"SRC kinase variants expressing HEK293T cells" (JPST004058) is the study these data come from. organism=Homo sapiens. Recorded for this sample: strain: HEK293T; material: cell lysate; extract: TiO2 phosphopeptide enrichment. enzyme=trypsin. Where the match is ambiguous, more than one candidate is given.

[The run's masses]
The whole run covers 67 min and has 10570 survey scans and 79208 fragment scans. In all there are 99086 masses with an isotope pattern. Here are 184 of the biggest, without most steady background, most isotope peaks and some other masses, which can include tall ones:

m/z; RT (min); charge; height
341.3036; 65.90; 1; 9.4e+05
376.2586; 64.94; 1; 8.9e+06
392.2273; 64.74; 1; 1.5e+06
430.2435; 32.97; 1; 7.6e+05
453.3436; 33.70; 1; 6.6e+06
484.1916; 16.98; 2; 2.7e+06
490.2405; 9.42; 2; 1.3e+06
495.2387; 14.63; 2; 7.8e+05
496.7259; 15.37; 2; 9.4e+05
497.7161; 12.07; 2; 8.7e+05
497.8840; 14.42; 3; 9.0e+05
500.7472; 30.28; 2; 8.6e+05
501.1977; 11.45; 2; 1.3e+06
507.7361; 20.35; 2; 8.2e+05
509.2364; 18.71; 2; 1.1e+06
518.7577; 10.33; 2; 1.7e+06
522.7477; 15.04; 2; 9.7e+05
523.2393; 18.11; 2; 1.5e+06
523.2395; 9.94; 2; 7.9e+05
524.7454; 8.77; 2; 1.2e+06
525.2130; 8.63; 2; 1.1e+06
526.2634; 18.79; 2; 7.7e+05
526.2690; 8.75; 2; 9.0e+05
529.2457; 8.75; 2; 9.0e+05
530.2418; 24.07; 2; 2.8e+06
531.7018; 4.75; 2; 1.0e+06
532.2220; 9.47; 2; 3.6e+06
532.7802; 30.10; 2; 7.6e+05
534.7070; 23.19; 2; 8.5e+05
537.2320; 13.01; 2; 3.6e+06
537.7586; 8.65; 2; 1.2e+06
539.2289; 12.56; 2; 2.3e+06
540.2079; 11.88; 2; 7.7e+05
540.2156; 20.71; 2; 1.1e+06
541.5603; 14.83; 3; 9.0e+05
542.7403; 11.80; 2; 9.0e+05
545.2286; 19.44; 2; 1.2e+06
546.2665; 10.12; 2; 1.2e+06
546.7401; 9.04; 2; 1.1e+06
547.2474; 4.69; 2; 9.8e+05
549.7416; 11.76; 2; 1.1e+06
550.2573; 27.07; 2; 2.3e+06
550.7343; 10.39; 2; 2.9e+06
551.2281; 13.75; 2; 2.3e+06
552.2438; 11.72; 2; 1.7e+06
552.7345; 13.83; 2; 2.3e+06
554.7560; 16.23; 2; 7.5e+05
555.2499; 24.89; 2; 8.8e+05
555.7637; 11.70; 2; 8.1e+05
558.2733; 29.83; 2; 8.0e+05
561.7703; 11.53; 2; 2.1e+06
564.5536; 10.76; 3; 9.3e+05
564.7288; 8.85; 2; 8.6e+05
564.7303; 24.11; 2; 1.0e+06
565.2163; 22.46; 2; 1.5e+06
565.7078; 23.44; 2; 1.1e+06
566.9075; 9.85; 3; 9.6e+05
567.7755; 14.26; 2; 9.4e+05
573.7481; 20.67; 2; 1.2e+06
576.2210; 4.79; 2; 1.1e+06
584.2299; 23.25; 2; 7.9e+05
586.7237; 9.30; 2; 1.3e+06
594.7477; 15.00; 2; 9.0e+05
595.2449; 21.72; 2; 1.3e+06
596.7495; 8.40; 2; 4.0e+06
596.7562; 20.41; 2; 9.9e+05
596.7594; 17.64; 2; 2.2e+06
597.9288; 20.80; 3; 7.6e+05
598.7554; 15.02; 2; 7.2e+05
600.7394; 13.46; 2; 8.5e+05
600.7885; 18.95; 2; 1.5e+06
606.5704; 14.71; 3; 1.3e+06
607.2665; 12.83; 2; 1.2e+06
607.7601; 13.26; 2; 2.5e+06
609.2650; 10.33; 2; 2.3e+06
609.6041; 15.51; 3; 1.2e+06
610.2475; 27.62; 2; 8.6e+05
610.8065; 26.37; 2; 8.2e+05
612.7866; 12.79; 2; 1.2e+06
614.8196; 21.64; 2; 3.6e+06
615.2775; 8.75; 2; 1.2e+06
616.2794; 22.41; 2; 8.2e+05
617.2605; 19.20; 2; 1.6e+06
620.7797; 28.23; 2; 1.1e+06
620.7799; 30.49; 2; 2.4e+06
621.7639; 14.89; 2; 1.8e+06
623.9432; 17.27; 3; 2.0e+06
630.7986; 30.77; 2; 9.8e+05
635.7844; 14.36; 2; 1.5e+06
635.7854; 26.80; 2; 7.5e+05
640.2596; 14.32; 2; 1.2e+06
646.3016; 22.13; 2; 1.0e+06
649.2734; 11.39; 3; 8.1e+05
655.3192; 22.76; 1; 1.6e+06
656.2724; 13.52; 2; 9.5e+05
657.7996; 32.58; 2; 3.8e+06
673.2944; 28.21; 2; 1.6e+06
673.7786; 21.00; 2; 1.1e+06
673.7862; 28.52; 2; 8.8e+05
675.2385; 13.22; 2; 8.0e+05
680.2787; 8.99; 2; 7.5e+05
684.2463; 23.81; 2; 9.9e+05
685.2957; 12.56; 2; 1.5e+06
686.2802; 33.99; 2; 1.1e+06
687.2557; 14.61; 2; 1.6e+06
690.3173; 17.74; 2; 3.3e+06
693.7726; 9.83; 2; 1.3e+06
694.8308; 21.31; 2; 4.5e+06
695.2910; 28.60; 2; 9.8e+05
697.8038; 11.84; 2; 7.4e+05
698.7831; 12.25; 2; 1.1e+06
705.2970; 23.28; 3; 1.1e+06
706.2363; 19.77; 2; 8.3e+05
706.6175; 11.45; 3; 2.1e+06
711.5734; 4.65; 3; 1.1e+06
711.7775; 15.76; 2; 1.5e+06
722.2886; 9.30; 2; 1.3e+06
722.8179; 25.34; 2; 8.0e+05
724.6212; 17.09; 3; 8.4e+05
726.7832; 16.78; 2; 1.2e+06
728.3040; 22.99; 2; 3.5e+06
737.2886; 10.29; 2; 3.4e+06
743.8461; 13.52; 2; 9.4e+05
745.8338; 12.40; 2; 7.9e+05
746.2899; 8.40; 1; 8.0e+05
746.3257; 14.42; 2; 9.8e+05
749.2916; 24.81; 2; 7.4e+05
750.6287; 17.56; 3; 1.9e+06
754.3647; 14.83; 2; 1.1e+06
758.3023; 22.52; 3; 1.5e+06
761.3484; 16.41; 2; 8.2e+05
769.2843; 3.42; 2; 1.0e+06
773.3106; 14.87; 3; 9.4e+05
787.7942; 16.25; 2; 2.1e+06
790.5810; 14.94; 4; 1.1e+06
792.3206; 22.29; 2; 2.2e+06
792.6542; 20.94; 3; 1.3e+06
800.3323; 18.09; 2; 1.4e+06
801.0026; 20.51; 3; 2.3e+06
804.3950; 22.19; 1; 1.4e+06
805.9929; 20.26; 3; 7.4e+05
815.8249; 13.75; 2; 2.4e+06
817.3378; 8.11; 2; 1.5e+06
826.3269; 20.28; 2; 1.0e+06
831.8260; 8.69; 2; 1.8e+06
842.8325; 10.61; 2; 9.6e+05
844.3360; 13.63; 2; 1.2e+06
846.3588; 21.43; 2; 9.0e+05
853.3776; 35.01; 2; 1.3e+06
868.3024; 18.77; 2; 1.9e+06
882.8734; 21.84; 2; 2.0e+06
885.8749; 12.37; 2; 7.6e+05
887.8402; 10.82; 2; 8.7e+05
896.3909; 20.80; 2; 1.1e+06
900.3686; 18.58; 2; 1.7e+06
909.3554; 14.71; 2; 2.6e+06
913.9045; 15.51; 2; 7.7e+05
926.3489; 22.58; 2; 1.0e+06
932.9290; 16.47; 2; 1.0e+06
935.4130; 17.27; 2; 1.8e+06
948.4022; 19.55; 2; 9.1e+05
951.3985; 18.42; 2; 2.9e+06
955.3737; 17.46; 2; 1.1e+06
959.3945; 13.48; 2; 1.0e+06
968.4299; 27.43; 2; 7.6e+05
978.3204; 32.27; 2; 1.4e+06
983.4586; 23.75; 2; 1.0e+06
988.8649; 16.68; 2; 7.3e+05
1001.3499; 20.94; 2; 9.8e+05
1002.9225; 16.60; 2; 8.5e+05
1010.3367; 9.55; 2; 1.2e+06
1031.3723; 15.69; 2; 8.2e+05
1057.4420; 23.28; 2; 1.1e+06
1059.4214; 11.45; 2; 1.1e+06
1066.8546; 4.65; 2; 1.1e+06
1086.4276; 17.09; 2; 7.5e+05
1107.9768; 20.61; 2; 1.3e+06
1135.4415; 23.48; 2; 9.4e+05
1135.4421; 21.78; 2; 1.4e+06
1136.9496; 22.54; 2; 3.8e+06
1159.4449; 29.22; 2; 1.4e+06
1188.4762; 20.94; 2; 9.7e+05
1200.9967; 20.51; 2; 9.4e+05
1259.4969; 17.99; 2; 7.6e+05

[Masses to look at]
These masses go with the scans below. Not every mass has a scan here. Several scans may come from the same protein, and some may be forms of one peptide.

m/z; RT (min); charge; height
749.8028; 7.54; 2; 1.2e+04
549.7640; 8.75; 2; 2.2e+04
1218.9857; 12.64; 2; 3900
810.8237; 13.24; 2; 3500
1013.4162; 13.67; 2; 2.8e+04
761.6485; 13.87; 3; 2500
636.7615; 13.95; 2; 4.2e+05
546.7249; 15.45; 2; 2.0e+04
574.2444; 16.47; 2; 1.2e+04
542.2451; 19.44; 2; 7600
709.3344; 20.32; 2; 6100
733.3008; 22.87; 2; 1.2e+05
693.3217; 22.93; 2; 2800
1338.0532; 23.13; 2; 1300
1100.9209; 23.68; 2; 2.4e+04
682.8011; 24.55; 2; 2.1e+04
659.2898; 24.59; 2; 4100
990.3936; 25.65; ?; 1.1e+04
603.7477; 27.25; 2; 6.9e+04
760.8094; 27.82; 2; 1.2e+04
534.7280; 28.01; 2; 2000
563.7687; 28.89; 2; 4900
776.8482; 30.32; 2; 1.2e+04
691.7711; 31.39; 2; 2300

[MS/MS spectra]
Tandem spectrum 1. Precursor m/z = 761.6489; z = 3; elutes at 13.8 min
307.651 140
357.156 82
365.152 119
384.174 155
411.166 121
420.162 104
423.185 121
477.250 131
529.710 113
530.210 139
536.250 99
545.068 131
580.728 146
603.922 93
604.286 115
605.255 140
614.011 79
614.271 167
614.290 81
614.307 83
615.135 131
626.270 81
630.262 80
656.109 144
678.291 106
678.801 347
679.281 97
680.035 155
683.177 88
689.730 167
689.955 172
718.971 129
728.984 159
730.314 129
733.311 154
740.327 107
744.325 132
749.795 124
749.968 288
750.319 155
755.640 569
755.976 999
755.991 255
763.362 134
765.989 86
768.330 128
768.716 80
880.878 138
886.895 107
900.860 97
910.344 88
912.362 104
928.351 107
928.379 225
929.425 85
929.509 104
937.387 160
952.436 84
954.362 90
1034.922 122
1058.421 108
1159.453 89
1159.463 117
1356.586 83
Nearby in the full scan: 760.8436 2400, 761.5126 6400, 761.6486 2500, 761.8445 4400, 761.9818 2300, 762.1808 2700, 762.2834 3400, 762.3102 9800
Assignment: ESGHGNSVC[Carbamidomethyl]PVTSNY[Phospho]HSSQR (0.90)
Ions assigned:
307.65,y5^2
411.17,b4
420.16,y6-H2O^2
477.25,y4
529.71,y8^2
530.21,y8^2+i
614.31,y5
678.29,y11^2
728.98,precursor-H3PO4^3
749.80,y12-NH3^2
750.32,b8-H2O
755.64,precursor-H2O^3
755.98,precursor-NH3^3
768.33,b8
910.34,b9-H2O
928.35,b9
928.38,y16-NH3^2
954.36,y7-NH3
1058.42,y8
1159.45,y9

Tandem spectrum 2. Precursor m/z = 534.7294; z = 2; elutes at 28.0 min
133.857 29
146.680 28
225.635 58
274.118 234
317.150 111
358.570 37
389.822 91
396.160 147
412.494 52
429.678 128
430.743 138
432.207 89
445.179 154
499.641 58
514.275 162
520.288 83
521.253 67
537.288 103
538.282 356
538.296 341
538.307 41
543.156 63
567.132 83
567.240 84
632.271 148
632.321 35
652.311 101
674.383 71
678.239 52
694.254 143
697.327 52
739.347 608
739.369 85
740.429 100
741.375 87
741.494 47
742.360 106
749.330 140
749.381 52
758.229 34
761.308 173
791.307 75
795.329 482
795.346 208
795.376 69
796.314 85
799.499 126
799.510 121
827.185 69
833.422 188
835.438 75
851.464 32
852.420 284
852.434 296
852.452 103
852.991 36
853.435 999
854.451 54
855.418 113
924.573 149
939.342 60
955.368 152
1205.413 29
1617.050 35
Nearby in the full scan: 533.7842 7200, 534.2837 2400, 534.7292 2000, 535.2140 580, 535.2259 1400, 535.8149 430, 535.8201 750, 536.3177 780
Assignment: LC[Carbamidomethyl]YY[Phospho]IEK (0.90)
Ions assigned:
274.12,b2
632.27,y4
795.33,y5
955.37,y6

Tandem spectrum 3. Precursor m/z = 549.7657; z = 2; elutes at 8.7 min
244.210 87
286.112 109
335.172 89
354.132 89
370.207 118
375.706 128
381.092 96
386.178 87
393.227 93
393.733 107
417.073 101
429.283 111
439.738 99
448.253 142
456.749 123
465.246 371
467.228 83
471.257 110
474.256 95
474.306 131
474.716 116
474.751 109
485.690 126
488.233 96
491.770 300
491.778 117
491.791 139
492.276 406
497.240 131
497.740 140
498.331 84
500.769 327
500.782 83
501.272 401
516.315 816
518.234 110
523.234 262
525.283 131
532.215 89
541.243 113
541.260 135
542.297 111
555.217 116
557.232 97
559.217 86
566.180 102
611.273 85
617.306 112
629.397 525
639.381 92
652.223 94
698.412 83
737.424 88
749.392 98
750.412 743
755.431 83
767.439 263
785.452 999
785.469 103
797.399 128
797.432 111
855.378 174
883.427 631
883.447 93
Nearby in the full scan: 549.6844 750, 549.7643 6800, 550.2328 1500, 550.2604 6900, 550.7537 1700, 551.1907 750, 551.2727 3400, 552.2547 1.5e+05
Assignment: SQSS[Phospho]LSGKPK (0.65); alternatively SQS[Phospho]SLSGKPK (0.30)
Ions assigned, assuming the first:
370.21,internal SGKP
393.23,y8-H3PO4^2
429.28,y4
497.24,y9-H2O^2
497.74,y9-NH3^2
500.77,precursor-H3PO4^2
501.27,precursor-H3PO4^2+i
516.32,y5
541.24,precursor-NH3^2
566.18,b5-NH3
629.40,y6
652.22,b6-H2O
698.41,y7-H3PO4
785.45,y8-H3PO4
883.43,y8

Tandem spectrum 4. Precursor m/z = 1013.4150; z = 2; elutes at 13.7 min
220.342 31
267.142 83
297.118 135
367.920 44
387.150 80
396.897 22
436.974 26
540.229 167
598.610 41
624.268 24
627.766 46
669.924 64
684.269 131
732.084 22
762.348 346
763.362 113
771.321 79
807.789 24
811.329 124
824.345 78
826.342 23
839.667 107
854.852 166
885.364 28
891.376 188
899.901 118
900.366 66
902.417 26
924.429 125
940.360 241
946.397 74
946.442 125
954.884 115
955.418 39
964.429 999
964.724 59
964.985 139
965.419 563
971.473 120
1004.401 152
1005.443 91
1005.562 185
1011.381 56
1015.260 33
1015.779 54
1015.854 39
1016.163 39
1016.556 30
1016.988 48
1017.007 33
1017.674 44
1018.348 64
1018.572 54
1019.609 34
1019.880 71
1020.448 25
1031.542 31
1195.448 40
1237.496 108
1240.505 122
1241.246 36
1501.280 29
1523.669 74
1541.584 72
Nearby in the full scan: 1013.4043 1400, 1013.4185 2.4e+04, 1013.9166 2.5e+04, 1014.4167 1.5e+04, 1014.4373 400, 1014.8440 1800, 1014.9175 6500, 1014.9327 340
Assignment: TESSPSEASQHSMQS[Phospho]PQK (0.65); alternatively TESSPSEASQHS[Phospho]MQSPQK (0.20)
Ions assigned, assuming the first:
387.15,b4-H2O
762.35,y14-H3PO4^2
771.32,b8-H2O
811.33,y14^2
854.85,y15^2
885.36,y7
891.38,b17-H3PO4^2
924.43,y8-H3PO4
940.36,b17^2
964.43,precursor-H3PO4^2
1004.40,b10
1237.50,y10
1523.67,y14-H3PO4

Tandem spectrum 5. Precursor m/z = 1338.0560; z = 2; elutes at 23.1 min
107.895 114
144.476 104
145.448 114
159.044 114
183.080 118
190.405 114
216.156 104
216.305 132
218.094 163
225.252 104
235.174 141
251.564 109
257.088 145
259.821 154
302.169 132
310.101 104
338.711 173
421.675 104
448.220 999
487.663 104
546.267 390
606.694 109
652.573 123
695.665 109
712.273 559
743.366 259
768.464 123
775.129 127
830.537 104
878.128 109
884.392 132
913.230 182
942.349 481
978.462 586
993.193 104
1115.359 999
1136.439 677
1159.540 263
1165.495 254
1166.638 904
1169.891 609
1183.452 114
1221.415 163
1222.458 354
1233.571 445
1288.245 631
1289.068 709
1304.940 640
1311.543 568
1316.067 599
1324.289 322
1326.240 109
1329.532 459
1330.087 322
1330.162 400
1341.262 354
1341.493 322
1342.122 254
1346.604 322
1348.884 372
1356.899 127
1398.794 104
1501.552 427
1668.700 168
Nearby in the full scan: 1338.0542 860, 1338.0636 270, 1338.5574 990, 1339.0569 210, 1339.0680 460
Assignment: GNSVSANLGDNTTNATSEETS[Phospho]PSEGR (0.30); alternatively GNSVSANLGDNTTNATSEETSPS[Phospho]EGR (0.25)
Ions assigned, assuming the first:
448.22,y4
712.27,y6
743.37,b8
942.35,y8
1289.07,precursor-H3PO4^2
1329.53,precursor-NH3^2
1346.60,y13-H3PO4

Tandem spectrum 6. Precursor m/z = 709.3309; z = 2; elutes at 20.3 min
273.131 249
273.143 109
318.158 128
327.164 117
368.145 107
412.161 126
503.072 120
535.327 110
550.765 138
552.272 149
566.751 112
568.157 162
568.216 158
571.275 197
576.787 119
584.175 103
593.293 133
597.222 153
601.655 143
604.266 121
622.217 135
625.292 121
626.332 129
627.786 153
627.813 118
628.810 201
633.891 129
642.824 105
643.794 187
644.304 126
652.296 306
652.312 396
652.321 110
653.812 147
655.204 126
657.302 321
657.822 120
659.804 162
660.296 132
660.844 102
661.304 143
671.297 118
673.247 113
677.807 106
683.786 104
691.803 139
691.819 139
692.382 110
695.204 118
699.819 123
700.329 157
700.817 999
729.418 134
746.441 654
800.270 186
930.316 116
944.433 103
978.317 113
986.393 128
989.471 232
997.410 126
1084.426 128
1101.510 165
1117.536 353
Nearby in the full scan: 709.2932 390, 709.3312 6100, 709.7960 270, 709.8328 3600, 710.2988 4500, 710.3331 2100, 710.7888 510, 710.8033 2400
Assignment: NWQY[Phospho]QETIKK (0.99)
Ions assigned:
273.13,a2
412.16,b3-NH3
550.77,y8-NH3^2
643.79,y9-NH3^2
652.31,y9^2
655.20,b4-NH3
700.33,precursor-H2O^2
700.82,precursor-NH3^2
729.42,y6-NH3
746.44,y6
800.27,b5
989.47,y7
1117.54,y8

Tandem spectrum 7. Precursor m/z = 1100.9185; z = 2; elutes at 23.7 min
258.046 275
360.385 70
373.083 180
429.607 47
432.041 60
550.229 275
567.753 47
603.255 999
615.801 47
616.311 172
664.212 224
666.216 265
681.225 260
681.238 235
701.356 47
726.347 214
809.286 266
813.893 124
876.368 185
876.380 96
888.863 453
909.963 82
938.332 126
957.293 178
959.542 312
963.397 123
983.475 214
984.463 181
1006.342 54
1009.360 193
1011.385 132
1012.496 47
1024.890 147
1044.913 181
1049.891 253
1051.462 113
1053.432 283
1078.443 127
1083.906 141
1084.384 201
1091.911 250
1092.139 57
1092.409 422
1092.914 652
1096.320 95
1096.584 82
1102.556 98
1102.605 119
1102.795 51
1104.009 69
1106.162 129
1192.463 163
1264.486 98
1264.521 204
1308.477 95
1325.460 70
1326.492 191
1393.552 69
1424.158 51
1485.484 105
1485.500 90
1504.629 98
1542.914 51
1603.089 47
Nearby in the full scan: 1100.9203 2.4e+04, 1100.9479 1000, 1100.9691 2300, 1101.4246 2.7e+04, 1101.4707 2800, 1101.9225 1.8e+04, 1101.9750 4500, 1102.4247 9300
Assignment: NC[Carbamidomethyl]DYQQEADNSC[Carbamidomethyl]IY[Phospho]VNK (0.99)
Ions assigned:
373.08,b3-NH3
603.26,y4
664.21,b5-NH3
681.23,b5
809.29,b6
876.37,y6
938.33,b7
963.40,y7
1009.36,b8
1091.91,precursor-H2O^2
1092.41,precursor-NH3^2
1092.91,precursor-NH3^2+i
1192.46,y9
1325.46,b11
1485.50,b12

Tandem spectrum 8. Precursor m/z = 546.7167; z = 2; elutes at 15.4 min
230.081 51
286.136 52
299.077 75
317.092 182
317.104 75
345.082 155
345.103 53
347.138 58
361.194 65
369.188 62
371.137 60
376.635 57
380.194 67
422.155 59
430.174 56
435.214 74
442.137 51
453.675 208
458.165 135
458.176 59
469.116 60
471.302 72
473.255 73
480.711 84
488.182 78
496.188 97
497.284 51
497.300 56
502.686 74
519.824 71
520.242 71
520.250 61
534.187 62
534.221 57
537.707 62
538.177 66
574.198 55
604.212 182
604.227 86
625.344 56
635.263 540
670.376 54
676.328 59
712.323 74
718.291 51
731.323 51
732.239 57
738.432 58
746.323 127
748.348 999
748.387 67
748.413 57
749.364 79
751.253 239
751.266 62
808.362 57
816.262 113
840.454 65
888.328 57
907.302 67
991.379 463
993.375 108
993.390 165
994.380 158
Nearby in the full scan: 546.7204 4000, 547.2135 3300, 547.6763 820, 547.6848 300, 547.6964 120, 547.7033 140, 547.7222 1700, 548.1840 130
Assignment: TY[Phospho]LDSEER (0.98)
Ions assigned:
317.09,a2
345.08,b2
430.17,a3
458.17,b3
496.19,y7^2
520.24,y4
537.71,precursor-H2O^2
635.26,y5
731.32,y6-NH3
748.35,y6
991.38,y7

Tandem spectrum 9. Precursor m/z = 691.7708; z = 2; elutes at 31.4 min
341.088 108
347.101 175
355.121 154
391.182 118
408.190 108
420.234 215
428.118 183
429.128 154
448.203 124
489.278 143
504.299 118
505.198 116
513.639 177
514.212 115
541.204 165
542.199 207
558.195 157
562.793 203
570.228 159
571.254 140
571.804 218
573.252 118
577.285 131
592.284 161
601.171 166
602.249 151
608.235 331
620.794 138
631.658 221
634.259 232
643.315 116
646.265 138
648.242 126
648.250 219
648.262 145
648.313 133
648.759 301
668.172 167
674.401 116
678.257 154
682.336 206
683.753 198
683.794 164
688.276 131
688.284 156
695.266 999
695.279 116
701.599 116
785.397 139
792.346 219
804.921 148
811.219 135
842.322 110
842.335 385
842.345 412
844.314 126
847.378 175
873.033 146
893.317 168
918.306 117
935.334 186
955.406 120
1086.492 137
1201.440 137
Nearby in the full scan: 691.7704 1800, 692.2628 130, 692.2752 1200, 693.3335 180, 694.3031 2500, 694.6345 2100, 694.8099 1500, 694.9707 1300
Assignment: SPY[Phospho]LFSC[Carbamidomethyl]GEDK (0.98)
Ions assigned:
347.10,internal C[Carbamidomethyl]GE
391.18,y3
428.12,b3
448.20,y4
541.20,b4
608.24,y5
648.25,y10^2
688.28,b5
695.27,y6
842.34,y7
935.33,b7

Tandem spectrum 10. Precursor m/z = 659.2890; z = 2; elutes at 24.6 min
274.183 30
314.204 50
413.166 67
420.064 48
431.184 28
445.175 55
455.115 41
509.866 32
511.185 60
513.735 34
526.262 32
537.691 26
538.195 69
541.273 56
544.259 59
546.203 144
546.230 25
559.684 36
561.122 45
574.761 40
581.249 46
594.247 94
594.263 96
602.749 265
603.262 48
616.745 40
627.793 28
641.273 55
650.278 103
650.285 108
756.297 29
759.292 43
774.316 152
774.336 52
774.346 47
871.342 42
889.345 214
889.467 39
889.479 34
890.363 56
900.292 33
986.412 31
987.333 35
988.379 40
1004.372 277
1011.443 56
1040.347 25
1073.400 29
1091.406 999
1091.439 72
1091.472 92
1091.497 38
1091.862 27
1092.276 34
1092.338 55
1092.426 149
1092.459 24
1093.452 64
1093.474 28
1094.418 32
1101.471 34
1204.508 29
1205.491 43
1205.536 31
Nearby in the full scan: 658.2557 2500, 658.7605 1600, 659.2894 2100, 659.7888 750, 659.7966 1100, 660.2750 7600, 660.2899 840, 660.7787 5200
Assignment: LLSDDY[Phospho]EQVR (0.99)
Ions assigned:
274.18,y2
314.20,b3
445.18,y6^2
537.69,y8-NH3^2
544.26,b5
546.20,y8^2
561.12,internal SDDY[Phospho]
602.75,y9^2
650.29,precursor-H2O^2
756.30,y5-H2O
774.32,y5
871.34,y6-H2O
889.35,y6
987.33,y7-NH3
1004.37,y7
1073.40,y8-H2O
1091.41,y8

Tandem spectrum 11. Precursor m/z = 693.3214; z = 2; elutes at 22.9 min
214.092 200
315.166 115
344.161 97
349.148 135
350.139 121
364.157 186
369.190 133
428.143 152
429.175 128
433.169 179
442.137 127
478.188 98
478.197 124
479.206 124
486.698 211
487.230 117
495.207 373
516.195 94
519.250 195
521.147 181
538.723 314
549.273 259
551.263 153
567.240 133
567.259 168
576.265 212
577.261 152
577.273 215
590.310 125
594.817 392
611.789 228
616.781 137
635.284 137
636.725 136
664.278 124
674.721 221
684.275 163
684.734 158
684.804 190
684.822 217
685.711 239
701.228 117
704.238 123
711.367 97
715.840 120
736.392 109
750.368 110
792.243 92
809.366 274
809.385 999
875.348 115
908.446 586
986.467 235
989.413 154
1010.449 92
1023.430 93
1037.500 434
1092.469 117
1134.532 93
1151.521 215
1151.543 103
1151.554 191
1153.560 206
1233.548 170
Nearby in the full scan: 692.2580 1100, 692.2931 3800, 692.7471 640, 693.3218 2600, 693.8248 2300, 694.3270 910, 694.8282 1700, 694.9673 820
Assignment: YANEVNSDAGAFK (0.99)
Ions assigned:
349.15,b3
478.20,b4
519.25,y10^2
567.26,y11-H2O^2
576.27,y11^2
577.26,b5
611.79,y12^2
684.80,precursor-NH3^2
809.39,y8
875.35,b8-H2O
908.45,y9
1037.50,y10
1092.47,b11
1151.54,y11

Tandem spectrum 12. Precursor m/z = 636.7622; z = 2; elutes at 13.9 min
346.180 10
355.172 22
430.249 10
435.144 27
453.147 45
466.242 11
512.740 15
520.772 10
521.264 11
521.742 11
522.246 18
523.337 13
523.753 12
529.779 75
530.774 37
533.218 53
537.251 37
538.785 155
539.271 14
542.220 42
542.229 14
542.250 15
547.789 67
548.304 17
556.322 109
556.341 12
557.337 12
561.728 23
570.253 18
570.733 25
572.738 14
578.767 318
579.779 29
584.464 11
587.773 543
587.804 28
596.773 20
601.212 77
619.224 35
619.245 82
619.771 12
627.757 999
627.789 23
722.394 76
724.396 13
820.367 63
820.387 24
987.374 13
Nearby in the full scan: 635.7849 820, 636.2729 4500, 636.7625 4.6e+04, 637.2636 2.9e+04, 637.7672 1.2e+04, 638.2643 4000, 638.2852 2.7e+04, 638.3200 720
Assignment: unassigned

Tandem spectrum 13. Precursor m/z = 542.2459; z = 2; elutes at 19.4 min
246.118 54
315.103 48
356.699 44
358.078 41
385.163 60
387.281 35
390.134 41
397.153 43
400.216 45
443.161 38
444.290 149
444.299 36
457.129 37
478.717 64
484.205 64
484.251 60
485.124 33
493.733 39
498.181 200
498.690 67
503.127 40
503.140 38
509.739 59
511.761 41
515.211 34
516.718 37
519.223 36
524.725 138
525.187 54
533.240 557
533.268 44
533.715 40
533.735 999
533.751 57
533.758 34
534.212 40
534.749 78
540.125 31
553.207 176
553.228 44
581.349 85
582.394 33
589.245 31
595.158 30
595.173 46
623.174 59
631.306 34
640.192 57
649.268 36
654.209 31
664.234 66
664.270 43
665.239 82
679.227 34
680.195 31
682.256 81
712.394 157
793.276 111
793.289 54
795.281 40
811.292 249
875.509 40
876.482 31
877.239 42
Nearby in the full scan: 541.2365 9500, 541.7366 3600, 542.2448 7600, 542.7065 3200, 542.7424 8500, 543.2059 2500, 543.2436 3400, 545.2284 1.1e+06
Assignment: QY[Phospho]MHGIVR (0.90)
Ions assigned:
356.70,y6^2
444.29,y4
485.12,b3-H2O
503.14,b3
533.24,precursor-H2O^2
533.74,precursor-NH3^2
581.35,y5
623.17,b4-NH3
640.19,b4
680.20,b5-NH3
712.39,y6
793.28,b6-NH3

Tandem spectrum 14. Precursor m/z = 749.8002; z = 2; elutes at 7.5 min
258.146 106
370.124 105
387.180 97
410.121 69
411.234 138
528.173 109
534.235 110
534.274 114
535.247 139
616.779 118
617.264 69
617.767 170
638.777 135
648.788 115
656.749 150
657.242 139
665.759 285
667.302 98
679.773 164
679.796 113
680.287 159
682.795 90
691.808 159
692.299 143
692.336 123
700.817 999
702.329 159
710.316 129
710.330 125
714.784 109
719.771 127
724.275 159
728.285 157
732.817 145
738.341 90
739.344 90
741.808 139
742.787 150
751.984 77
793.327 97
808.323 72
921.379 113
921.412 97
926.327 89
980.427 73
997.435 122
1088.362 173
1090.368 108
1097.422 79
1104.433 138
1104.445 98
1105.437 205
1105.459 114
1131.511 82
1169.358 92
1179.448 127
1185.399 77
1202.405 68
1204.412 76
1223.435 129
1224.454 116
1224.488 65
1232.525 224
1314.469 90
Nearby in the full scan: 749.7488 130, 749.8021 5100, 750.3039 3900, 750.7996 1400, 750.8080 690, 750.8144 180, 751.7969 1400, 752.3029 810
Assignment: no confident match

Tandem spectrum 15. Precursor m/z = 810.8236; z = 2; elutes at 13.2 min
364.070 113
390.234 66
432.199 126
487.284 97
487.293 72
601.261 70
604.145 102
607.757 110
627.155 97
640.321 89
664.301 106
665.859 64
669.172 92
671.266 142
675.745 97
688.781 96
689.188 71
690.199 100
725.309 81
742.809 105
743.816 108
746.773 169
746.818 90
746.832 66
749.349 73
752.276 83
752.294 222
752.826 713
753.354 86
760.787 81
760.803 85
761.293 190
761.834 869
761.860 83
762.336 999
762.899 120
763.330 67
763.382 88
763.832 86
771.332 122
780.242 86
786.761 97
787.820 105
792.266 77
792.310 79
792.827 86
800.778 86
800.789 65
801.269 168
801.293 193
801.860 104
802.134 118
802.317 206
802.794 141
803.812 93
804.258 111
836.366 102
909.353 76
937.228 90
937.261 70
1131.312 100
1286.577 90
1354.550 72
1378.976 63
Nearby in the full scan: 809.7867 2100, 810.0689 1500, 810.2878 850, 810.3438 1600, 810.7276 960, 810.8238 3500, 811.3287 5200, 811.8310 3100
Assignment: HEY[Phospho]ELNS[Phospho]TPDKK (0.50); alternatively HEY[Phospho]ELNST[Phospho]PDKK (0.35)
Ions assigned, assuming the first:
390.23,y3
487.28,y4
688.78,b11-H3PO4^2
752.28,b5
761.83,precursor-H3PO4^2
762.34,precursor-H3PO4^2+i
802.32,precursor-NH3^2
1354.55,y10

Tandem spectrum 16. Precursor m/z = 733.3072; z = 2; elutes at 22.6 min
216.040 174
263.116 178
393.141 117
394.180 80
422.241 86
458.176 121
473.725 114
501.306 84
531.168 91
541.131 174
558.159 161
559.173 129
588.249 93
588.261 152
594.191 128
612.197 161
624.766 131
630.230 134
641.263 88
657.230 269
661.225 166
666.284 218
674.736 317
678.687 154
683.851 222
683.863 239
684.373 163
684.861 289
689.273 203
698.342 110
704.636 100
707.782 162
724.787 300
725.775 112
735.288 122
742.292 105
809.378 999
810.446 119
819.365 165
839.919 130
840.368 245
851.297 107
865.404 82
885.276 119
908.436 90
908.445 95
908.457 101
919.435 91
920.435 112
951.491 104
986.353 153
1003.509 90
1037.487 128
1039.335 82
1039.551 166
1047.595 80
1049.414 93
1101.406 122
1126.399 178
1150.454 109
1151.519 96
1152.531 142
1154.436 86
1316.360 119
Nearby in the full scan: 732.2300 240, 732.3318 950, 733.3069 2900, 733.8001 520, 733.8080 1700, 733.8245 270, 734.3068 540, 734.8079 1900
Against scan 11, the neutral mass is about 79.97 Da heavier. Recurring here: scan 11's y8, y9, y10 and y11. Moved by the same mass: scan 11's b4 to 558.16, b5 to 657.23.
Assignment: Y[Phospho]ANEVNSDAGAFK (0.99)
Ions assigned:
216.04,a1
422.24,y4
541.13,b4-NH3
558.16,b4
657.23,b5
724.79,precursor-NH3^2
809.38,y8
908.45,y9
1037.49,y10
1151.52,y11

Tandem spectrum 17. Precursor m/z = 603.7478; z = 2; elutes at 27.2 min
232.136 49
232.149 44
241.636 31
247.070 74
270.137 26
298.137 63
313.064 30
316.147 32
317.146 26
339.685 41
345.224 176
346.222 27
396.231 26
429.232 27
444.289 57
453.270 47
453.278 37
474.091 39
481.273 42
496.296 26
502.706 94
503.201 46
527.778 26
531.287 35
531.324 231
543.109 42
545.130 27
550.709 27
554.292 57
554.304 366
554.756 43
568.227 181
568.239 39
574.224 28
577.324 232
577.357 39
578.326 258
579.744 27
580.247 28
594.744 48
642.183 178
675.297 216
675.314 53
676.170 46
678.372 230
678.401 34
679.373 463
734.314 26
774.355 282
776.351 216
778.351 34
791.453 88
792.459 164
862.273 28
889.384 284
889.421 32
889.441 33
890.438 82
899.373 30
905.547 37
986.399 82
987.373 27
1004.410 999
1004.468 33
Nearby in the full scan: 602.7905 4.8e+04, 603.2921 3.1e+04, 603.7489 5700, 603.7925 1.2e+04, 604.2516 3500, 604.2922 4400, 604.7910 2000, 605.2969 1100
Assignment: AMDDY[Phospho]SVIGR (0.99)
Ions assigned:
232.14,y2
345.22,y3
444.29,y4
474.09,internal DDY[Phospho]
502.71,y8^2
531.32,y5
554.76,precursor-H3PO4^2
568.23,y9^2
594.74,precursor-H2O^2
676.17,b5
774.36,y6
862.27,b7
889.38,y7
986.40,y8-H2O
987.37,y8-NH3
1004.41,y8

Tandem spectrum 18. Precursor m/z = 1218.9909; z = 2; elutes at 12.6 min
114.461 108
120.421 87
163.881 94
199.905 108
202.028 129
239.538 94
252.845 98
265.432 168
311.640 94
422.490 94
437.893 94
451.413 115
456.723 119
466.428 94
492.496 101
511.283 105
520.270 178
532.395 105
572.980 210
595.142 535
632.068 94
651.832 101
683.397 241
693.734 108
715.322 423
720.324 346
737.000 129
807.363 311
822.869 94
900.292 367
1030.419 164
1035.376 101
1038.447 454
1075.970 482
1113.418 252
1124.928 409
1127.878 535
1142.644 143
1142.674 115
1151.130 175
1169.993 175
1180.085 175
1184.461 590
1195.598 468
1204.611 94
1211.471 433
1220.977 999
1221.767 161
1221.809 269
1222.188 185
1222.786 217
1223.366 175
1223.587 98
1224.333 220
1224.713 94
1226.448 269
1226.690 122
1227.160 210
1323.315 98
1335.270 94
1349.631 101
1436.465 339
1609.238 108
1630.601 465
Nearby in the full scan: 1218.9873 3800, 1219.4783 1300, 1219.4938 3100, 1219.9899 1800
Assignment: STPESGDSDKES[Phospho]VGSSSTSNEGGR (0.25); alternatively S[Phospho]TPESGDSDKESVGSSSTSNEGGR (0.20); alternatively STPESGDS[Phospho]DKESVGSSSTSNEGGR (0.10)
Ions assigned, assuming the first:
720.32,y7
807.36,y8
1038.45,y11
1075.97,y22-H3PO4^2
1124.93,y22^2
1169.99,precursor-H3PO4^2
1630.60,b16

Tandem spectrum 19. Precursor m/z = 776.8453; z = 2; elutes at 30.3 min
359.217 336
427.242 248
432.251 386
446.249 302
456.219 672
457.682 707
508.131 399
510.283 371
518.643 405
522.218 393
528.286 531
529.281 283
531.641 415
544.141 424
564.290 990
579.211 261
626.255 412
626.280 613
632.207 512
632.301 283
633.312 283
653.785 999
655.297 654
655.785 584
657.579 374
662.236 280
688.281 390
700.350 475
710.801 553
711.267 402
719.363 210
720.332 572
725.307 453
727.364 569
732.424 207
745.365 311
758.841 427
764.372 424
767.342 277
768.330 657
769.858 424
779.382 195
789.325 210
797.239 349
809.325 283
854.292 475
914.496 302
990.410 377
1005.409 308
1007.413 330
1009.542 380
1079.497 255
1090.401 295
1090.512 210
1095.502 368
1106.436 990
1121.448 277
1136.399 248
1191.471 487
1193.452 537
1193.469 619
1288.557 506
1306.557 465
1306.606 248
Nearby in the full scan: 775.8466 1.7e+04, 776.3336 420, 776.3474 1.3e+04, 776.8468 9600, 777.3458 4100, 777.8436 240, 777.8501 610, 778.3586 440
Assignment: NEY[Phospho]GPVLHMPTSK (0.90)
Ions assigned:
432.25,y4
544.14,b4
655.30,y11^2
700.35,y6
768.33,precursor-NH3^2
990.41,b8
1009.54,y9
1121.45,b9

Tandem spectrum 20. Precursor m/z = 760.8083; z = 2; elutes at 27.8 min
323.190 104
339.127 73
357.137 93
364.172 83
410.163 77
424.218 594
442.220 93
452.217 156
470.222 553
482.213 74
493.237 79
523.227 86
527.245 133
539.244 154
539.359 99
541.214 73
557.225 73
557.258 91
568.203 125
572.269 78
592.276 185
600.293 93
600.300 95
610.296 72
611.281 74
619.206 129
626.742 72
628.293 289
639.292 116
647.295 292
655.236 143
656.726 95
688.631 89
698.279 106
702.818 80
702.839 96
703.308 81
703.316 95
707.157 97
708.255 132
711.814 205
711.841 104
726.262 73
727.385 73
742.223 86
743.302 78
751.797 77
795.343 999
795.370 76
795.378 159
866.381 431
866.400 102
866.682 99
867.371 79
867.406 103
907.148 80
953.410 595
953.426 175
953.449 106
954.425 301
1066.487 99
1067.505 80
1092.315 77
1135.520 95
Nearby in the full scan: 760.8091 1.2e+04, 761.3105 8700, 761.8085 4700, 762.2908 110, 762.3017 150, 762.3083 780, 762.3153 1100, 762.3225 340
Assignment: ETGS[Phospho]ISAPSEC[Carbamidomethyl]FR (0.90); alternatively ET[Phospho]GSISAPSEC[Carbamidomethyl]FR (0.10)
Ions assigned, assuming the first:
357.14,b4-H3PO4
470.22,b5-H3PO4
482.21,y3
557.26,b6-H3PO4
568.20,b5
628.29,b7-H3PO4
647.30,y12-H3PO4^2
655.24,b6
698.28,y5
708.26,b7-H2O
711.81,precursor-H3PO4^2
726.26,b7
751.80,precursor-H2O^2
795.34,y6
866.38,y7
953.41,y8
1066.49,y9
1135.52,y10-H3PO4

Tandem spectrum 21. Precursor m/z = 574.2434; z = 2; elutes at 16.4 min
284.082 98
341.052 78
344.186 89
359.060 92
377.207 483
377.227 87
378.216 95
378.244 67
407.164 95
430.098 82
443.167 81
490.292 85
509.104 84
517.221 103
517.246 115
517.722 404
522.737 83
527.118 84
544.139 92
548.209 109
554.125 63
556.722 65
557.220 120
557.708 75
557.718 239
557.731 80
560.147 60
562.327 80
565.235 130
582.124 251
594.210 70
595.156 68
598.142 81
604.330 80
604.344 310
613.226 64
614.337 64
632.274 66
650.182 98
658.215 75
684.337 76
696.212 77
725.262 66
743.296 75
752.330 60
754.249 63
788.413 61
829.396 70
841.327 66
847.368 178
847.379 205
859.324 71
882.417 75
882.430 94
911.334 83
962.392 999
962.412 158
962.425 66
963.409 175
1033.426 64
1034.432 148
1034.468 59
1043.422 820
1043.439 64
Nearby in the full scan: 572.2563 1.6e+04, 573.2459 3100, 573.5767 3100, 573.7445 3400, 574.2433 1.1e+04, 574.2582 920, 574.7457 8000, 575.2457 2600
Assignment: NADY[Phospho]NITTR (0.99)
Ions assigned:
284.08,b3-NH3
377.21,y3
430.10,internal ADY[Phospho]
490.29,y4
517.22,y8^2
527.12,b4-NH3
544.14,b4
565.24,precursor-H2O^2
604.34,y5
754.25,b6-NH3
847.37,y6
962.39,y7
1033.43,y8

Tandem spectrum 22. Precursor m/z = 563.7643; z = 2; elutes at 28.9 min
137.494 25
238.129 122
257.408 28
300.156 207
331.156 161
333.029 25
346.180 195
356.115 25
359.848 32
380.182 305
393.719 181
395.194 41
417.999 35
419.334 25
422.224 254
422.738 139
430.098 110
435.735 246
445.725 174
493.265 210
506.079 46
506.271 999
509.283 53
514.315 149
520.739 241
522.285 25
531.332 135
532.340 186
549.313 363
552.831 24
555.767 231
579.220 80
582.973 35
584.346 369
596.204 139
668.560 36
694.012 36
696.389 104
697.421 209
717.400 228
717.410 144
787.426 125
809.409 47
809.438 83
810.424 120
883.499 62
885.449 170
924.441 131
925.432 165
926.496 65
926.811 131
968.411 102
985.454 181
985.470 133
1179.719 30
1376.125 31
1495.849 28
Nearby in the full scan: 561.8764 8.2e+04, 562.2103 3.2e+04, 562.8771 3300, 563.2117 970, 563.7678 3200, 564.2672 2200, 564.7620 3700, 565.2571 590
Relative to scan 17, the neutral mass is about 79.97 Da lighter. Recurring here: that scan's y5. Moved by the same mass: scan 17's b5 to 596.20, y7 to 809.41, y8 to 924.44.
Assignment: AMDDYSVIGR (0.90)
Ions assigned:
531.33,y5
596.20,b5
809.41,y7
924.44,y8

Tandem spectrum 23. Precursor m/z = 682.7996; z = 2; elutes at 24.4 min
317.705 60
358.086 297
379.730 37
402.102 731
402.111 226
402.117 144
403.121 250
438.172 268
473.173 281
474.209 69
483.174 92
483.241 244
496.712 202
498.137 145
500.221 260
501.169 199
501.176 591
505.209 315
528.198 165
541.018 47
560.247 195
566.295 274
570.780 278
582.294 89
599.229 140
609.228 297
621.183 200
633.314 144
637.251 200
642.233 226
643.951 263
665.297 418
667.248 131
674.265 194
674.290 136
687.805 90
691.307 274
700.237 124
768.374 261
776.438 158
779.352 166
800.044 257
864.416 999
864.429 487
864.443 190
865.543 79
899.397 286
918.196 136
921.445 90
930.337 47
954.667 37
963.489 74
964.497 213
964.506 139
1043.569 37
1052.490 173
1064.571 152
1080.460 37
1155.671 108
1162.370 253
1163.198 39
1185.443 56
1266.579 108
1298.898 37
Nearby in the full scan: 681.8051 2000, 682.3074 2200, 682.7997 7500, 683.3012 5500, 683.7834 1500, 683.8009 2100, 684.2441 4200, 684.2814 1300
Assignment: TGY[Phospho]VPSNYVER (0.90)
Ions assigned:
402.10,b3
483.17,b4-H2O
501.18,b4
566.30,y4
667.25,b6-H2O
674.29,precursor-NH3^2
864.42,y7
963.49,y8

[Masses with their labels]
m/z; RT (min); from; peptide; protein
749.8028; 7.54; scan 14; unknown; -
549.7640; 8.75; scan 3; SQSS[Phospho]LSGKPK (site uncertain); BLTP3B
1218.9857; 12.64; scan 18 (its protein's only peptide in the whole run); STPESGDSDKES[Phospho]VGSSSTSNEGGR (only a guess); OTUD7B, if the peptide is right (rests on one peptide)
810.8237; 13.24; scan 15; HEY[Phospho]ELNS[Phospho]TPDKK (site uncertain); TASOR
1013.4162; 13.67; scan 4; TESSPSEASQHSMQS[Phospho]PQK (site uncertain); SCML2
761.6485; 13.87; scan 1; ESGHGNSVC[Carbamidomethyl]PVTSNY[Phospho]HSSQR; SENP2
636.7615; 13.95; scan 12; unknown; -
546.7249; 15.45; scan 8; TY[Phospho]LDSEER; TASOR
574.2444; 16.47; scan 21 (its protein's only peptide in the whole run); NADY[Phospho]NITTR; SACS (rests on one peptide)
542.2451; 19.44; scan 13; QY[Phospho]MHGIVR; RAPGEF6
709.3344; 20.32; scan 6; NWQY[Phospho]QETIKK; PSMD6
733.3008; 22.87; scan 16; Y[Phospho]ANEVNSDAGAFK; SRP68
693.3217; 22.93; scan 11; YANEVNSDAGAFK; SRP68
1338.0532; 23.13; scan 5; GNSVSANLGDNTTNATSEETS[Phospho]PSEGR (only a guess); BPTF, if the peptide is right
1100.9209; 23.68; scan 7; NC[Carbamidomethyl]DYQQEADNSC[Carbamidomethyl]IY[Phospho]VNK; POLR2I
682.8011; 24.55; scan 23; TGY[Phospho]VPSNYVER; NCK2
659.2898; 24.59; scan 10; LLSDDY[Phospho]EQVR; INTS4
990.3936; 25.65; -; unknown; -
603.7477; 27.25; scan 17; AMDDY[Phospho]SVIGR; EEFSEC
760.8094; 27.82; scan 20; ETGS[Phospho]ISAPSEC[Carbamidomethyl]FR (site uncertain); SCML2
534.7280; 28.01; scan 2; LC[Carbamidomethyl]YY[Phospho]IEK; SCML2
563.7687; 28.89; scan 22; AMDDYSVIGR; EEFSEC
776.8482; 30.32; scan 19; NEY[Phospho]GPVLHMPTSK; PLRG1
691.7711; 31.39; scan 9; SPY[Phospho]LFSC[Carbamidomethyl]GEDK; PLRG1

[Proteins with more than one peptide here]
- Scans 2, 4 and 20: 3 peptides of Sex comb on midleg-like protein 2 (SCML2, Q9UQR0). These scans cover residues 41-53, 253-270 and 687-693 of its 700 residues.
- Scans 8 and 15: 2 peptides of Protein TASOR (TASOR, Q9UK61). These scans cover residues 812-823 and 1564-1571 of its 1670 residues.
- Scans 9 and 19: 2 peptides of Pleiotropic regulator 1 (PLRG1, O43660). These scans cover residues 50-62 and 258-268 of its 514 residues.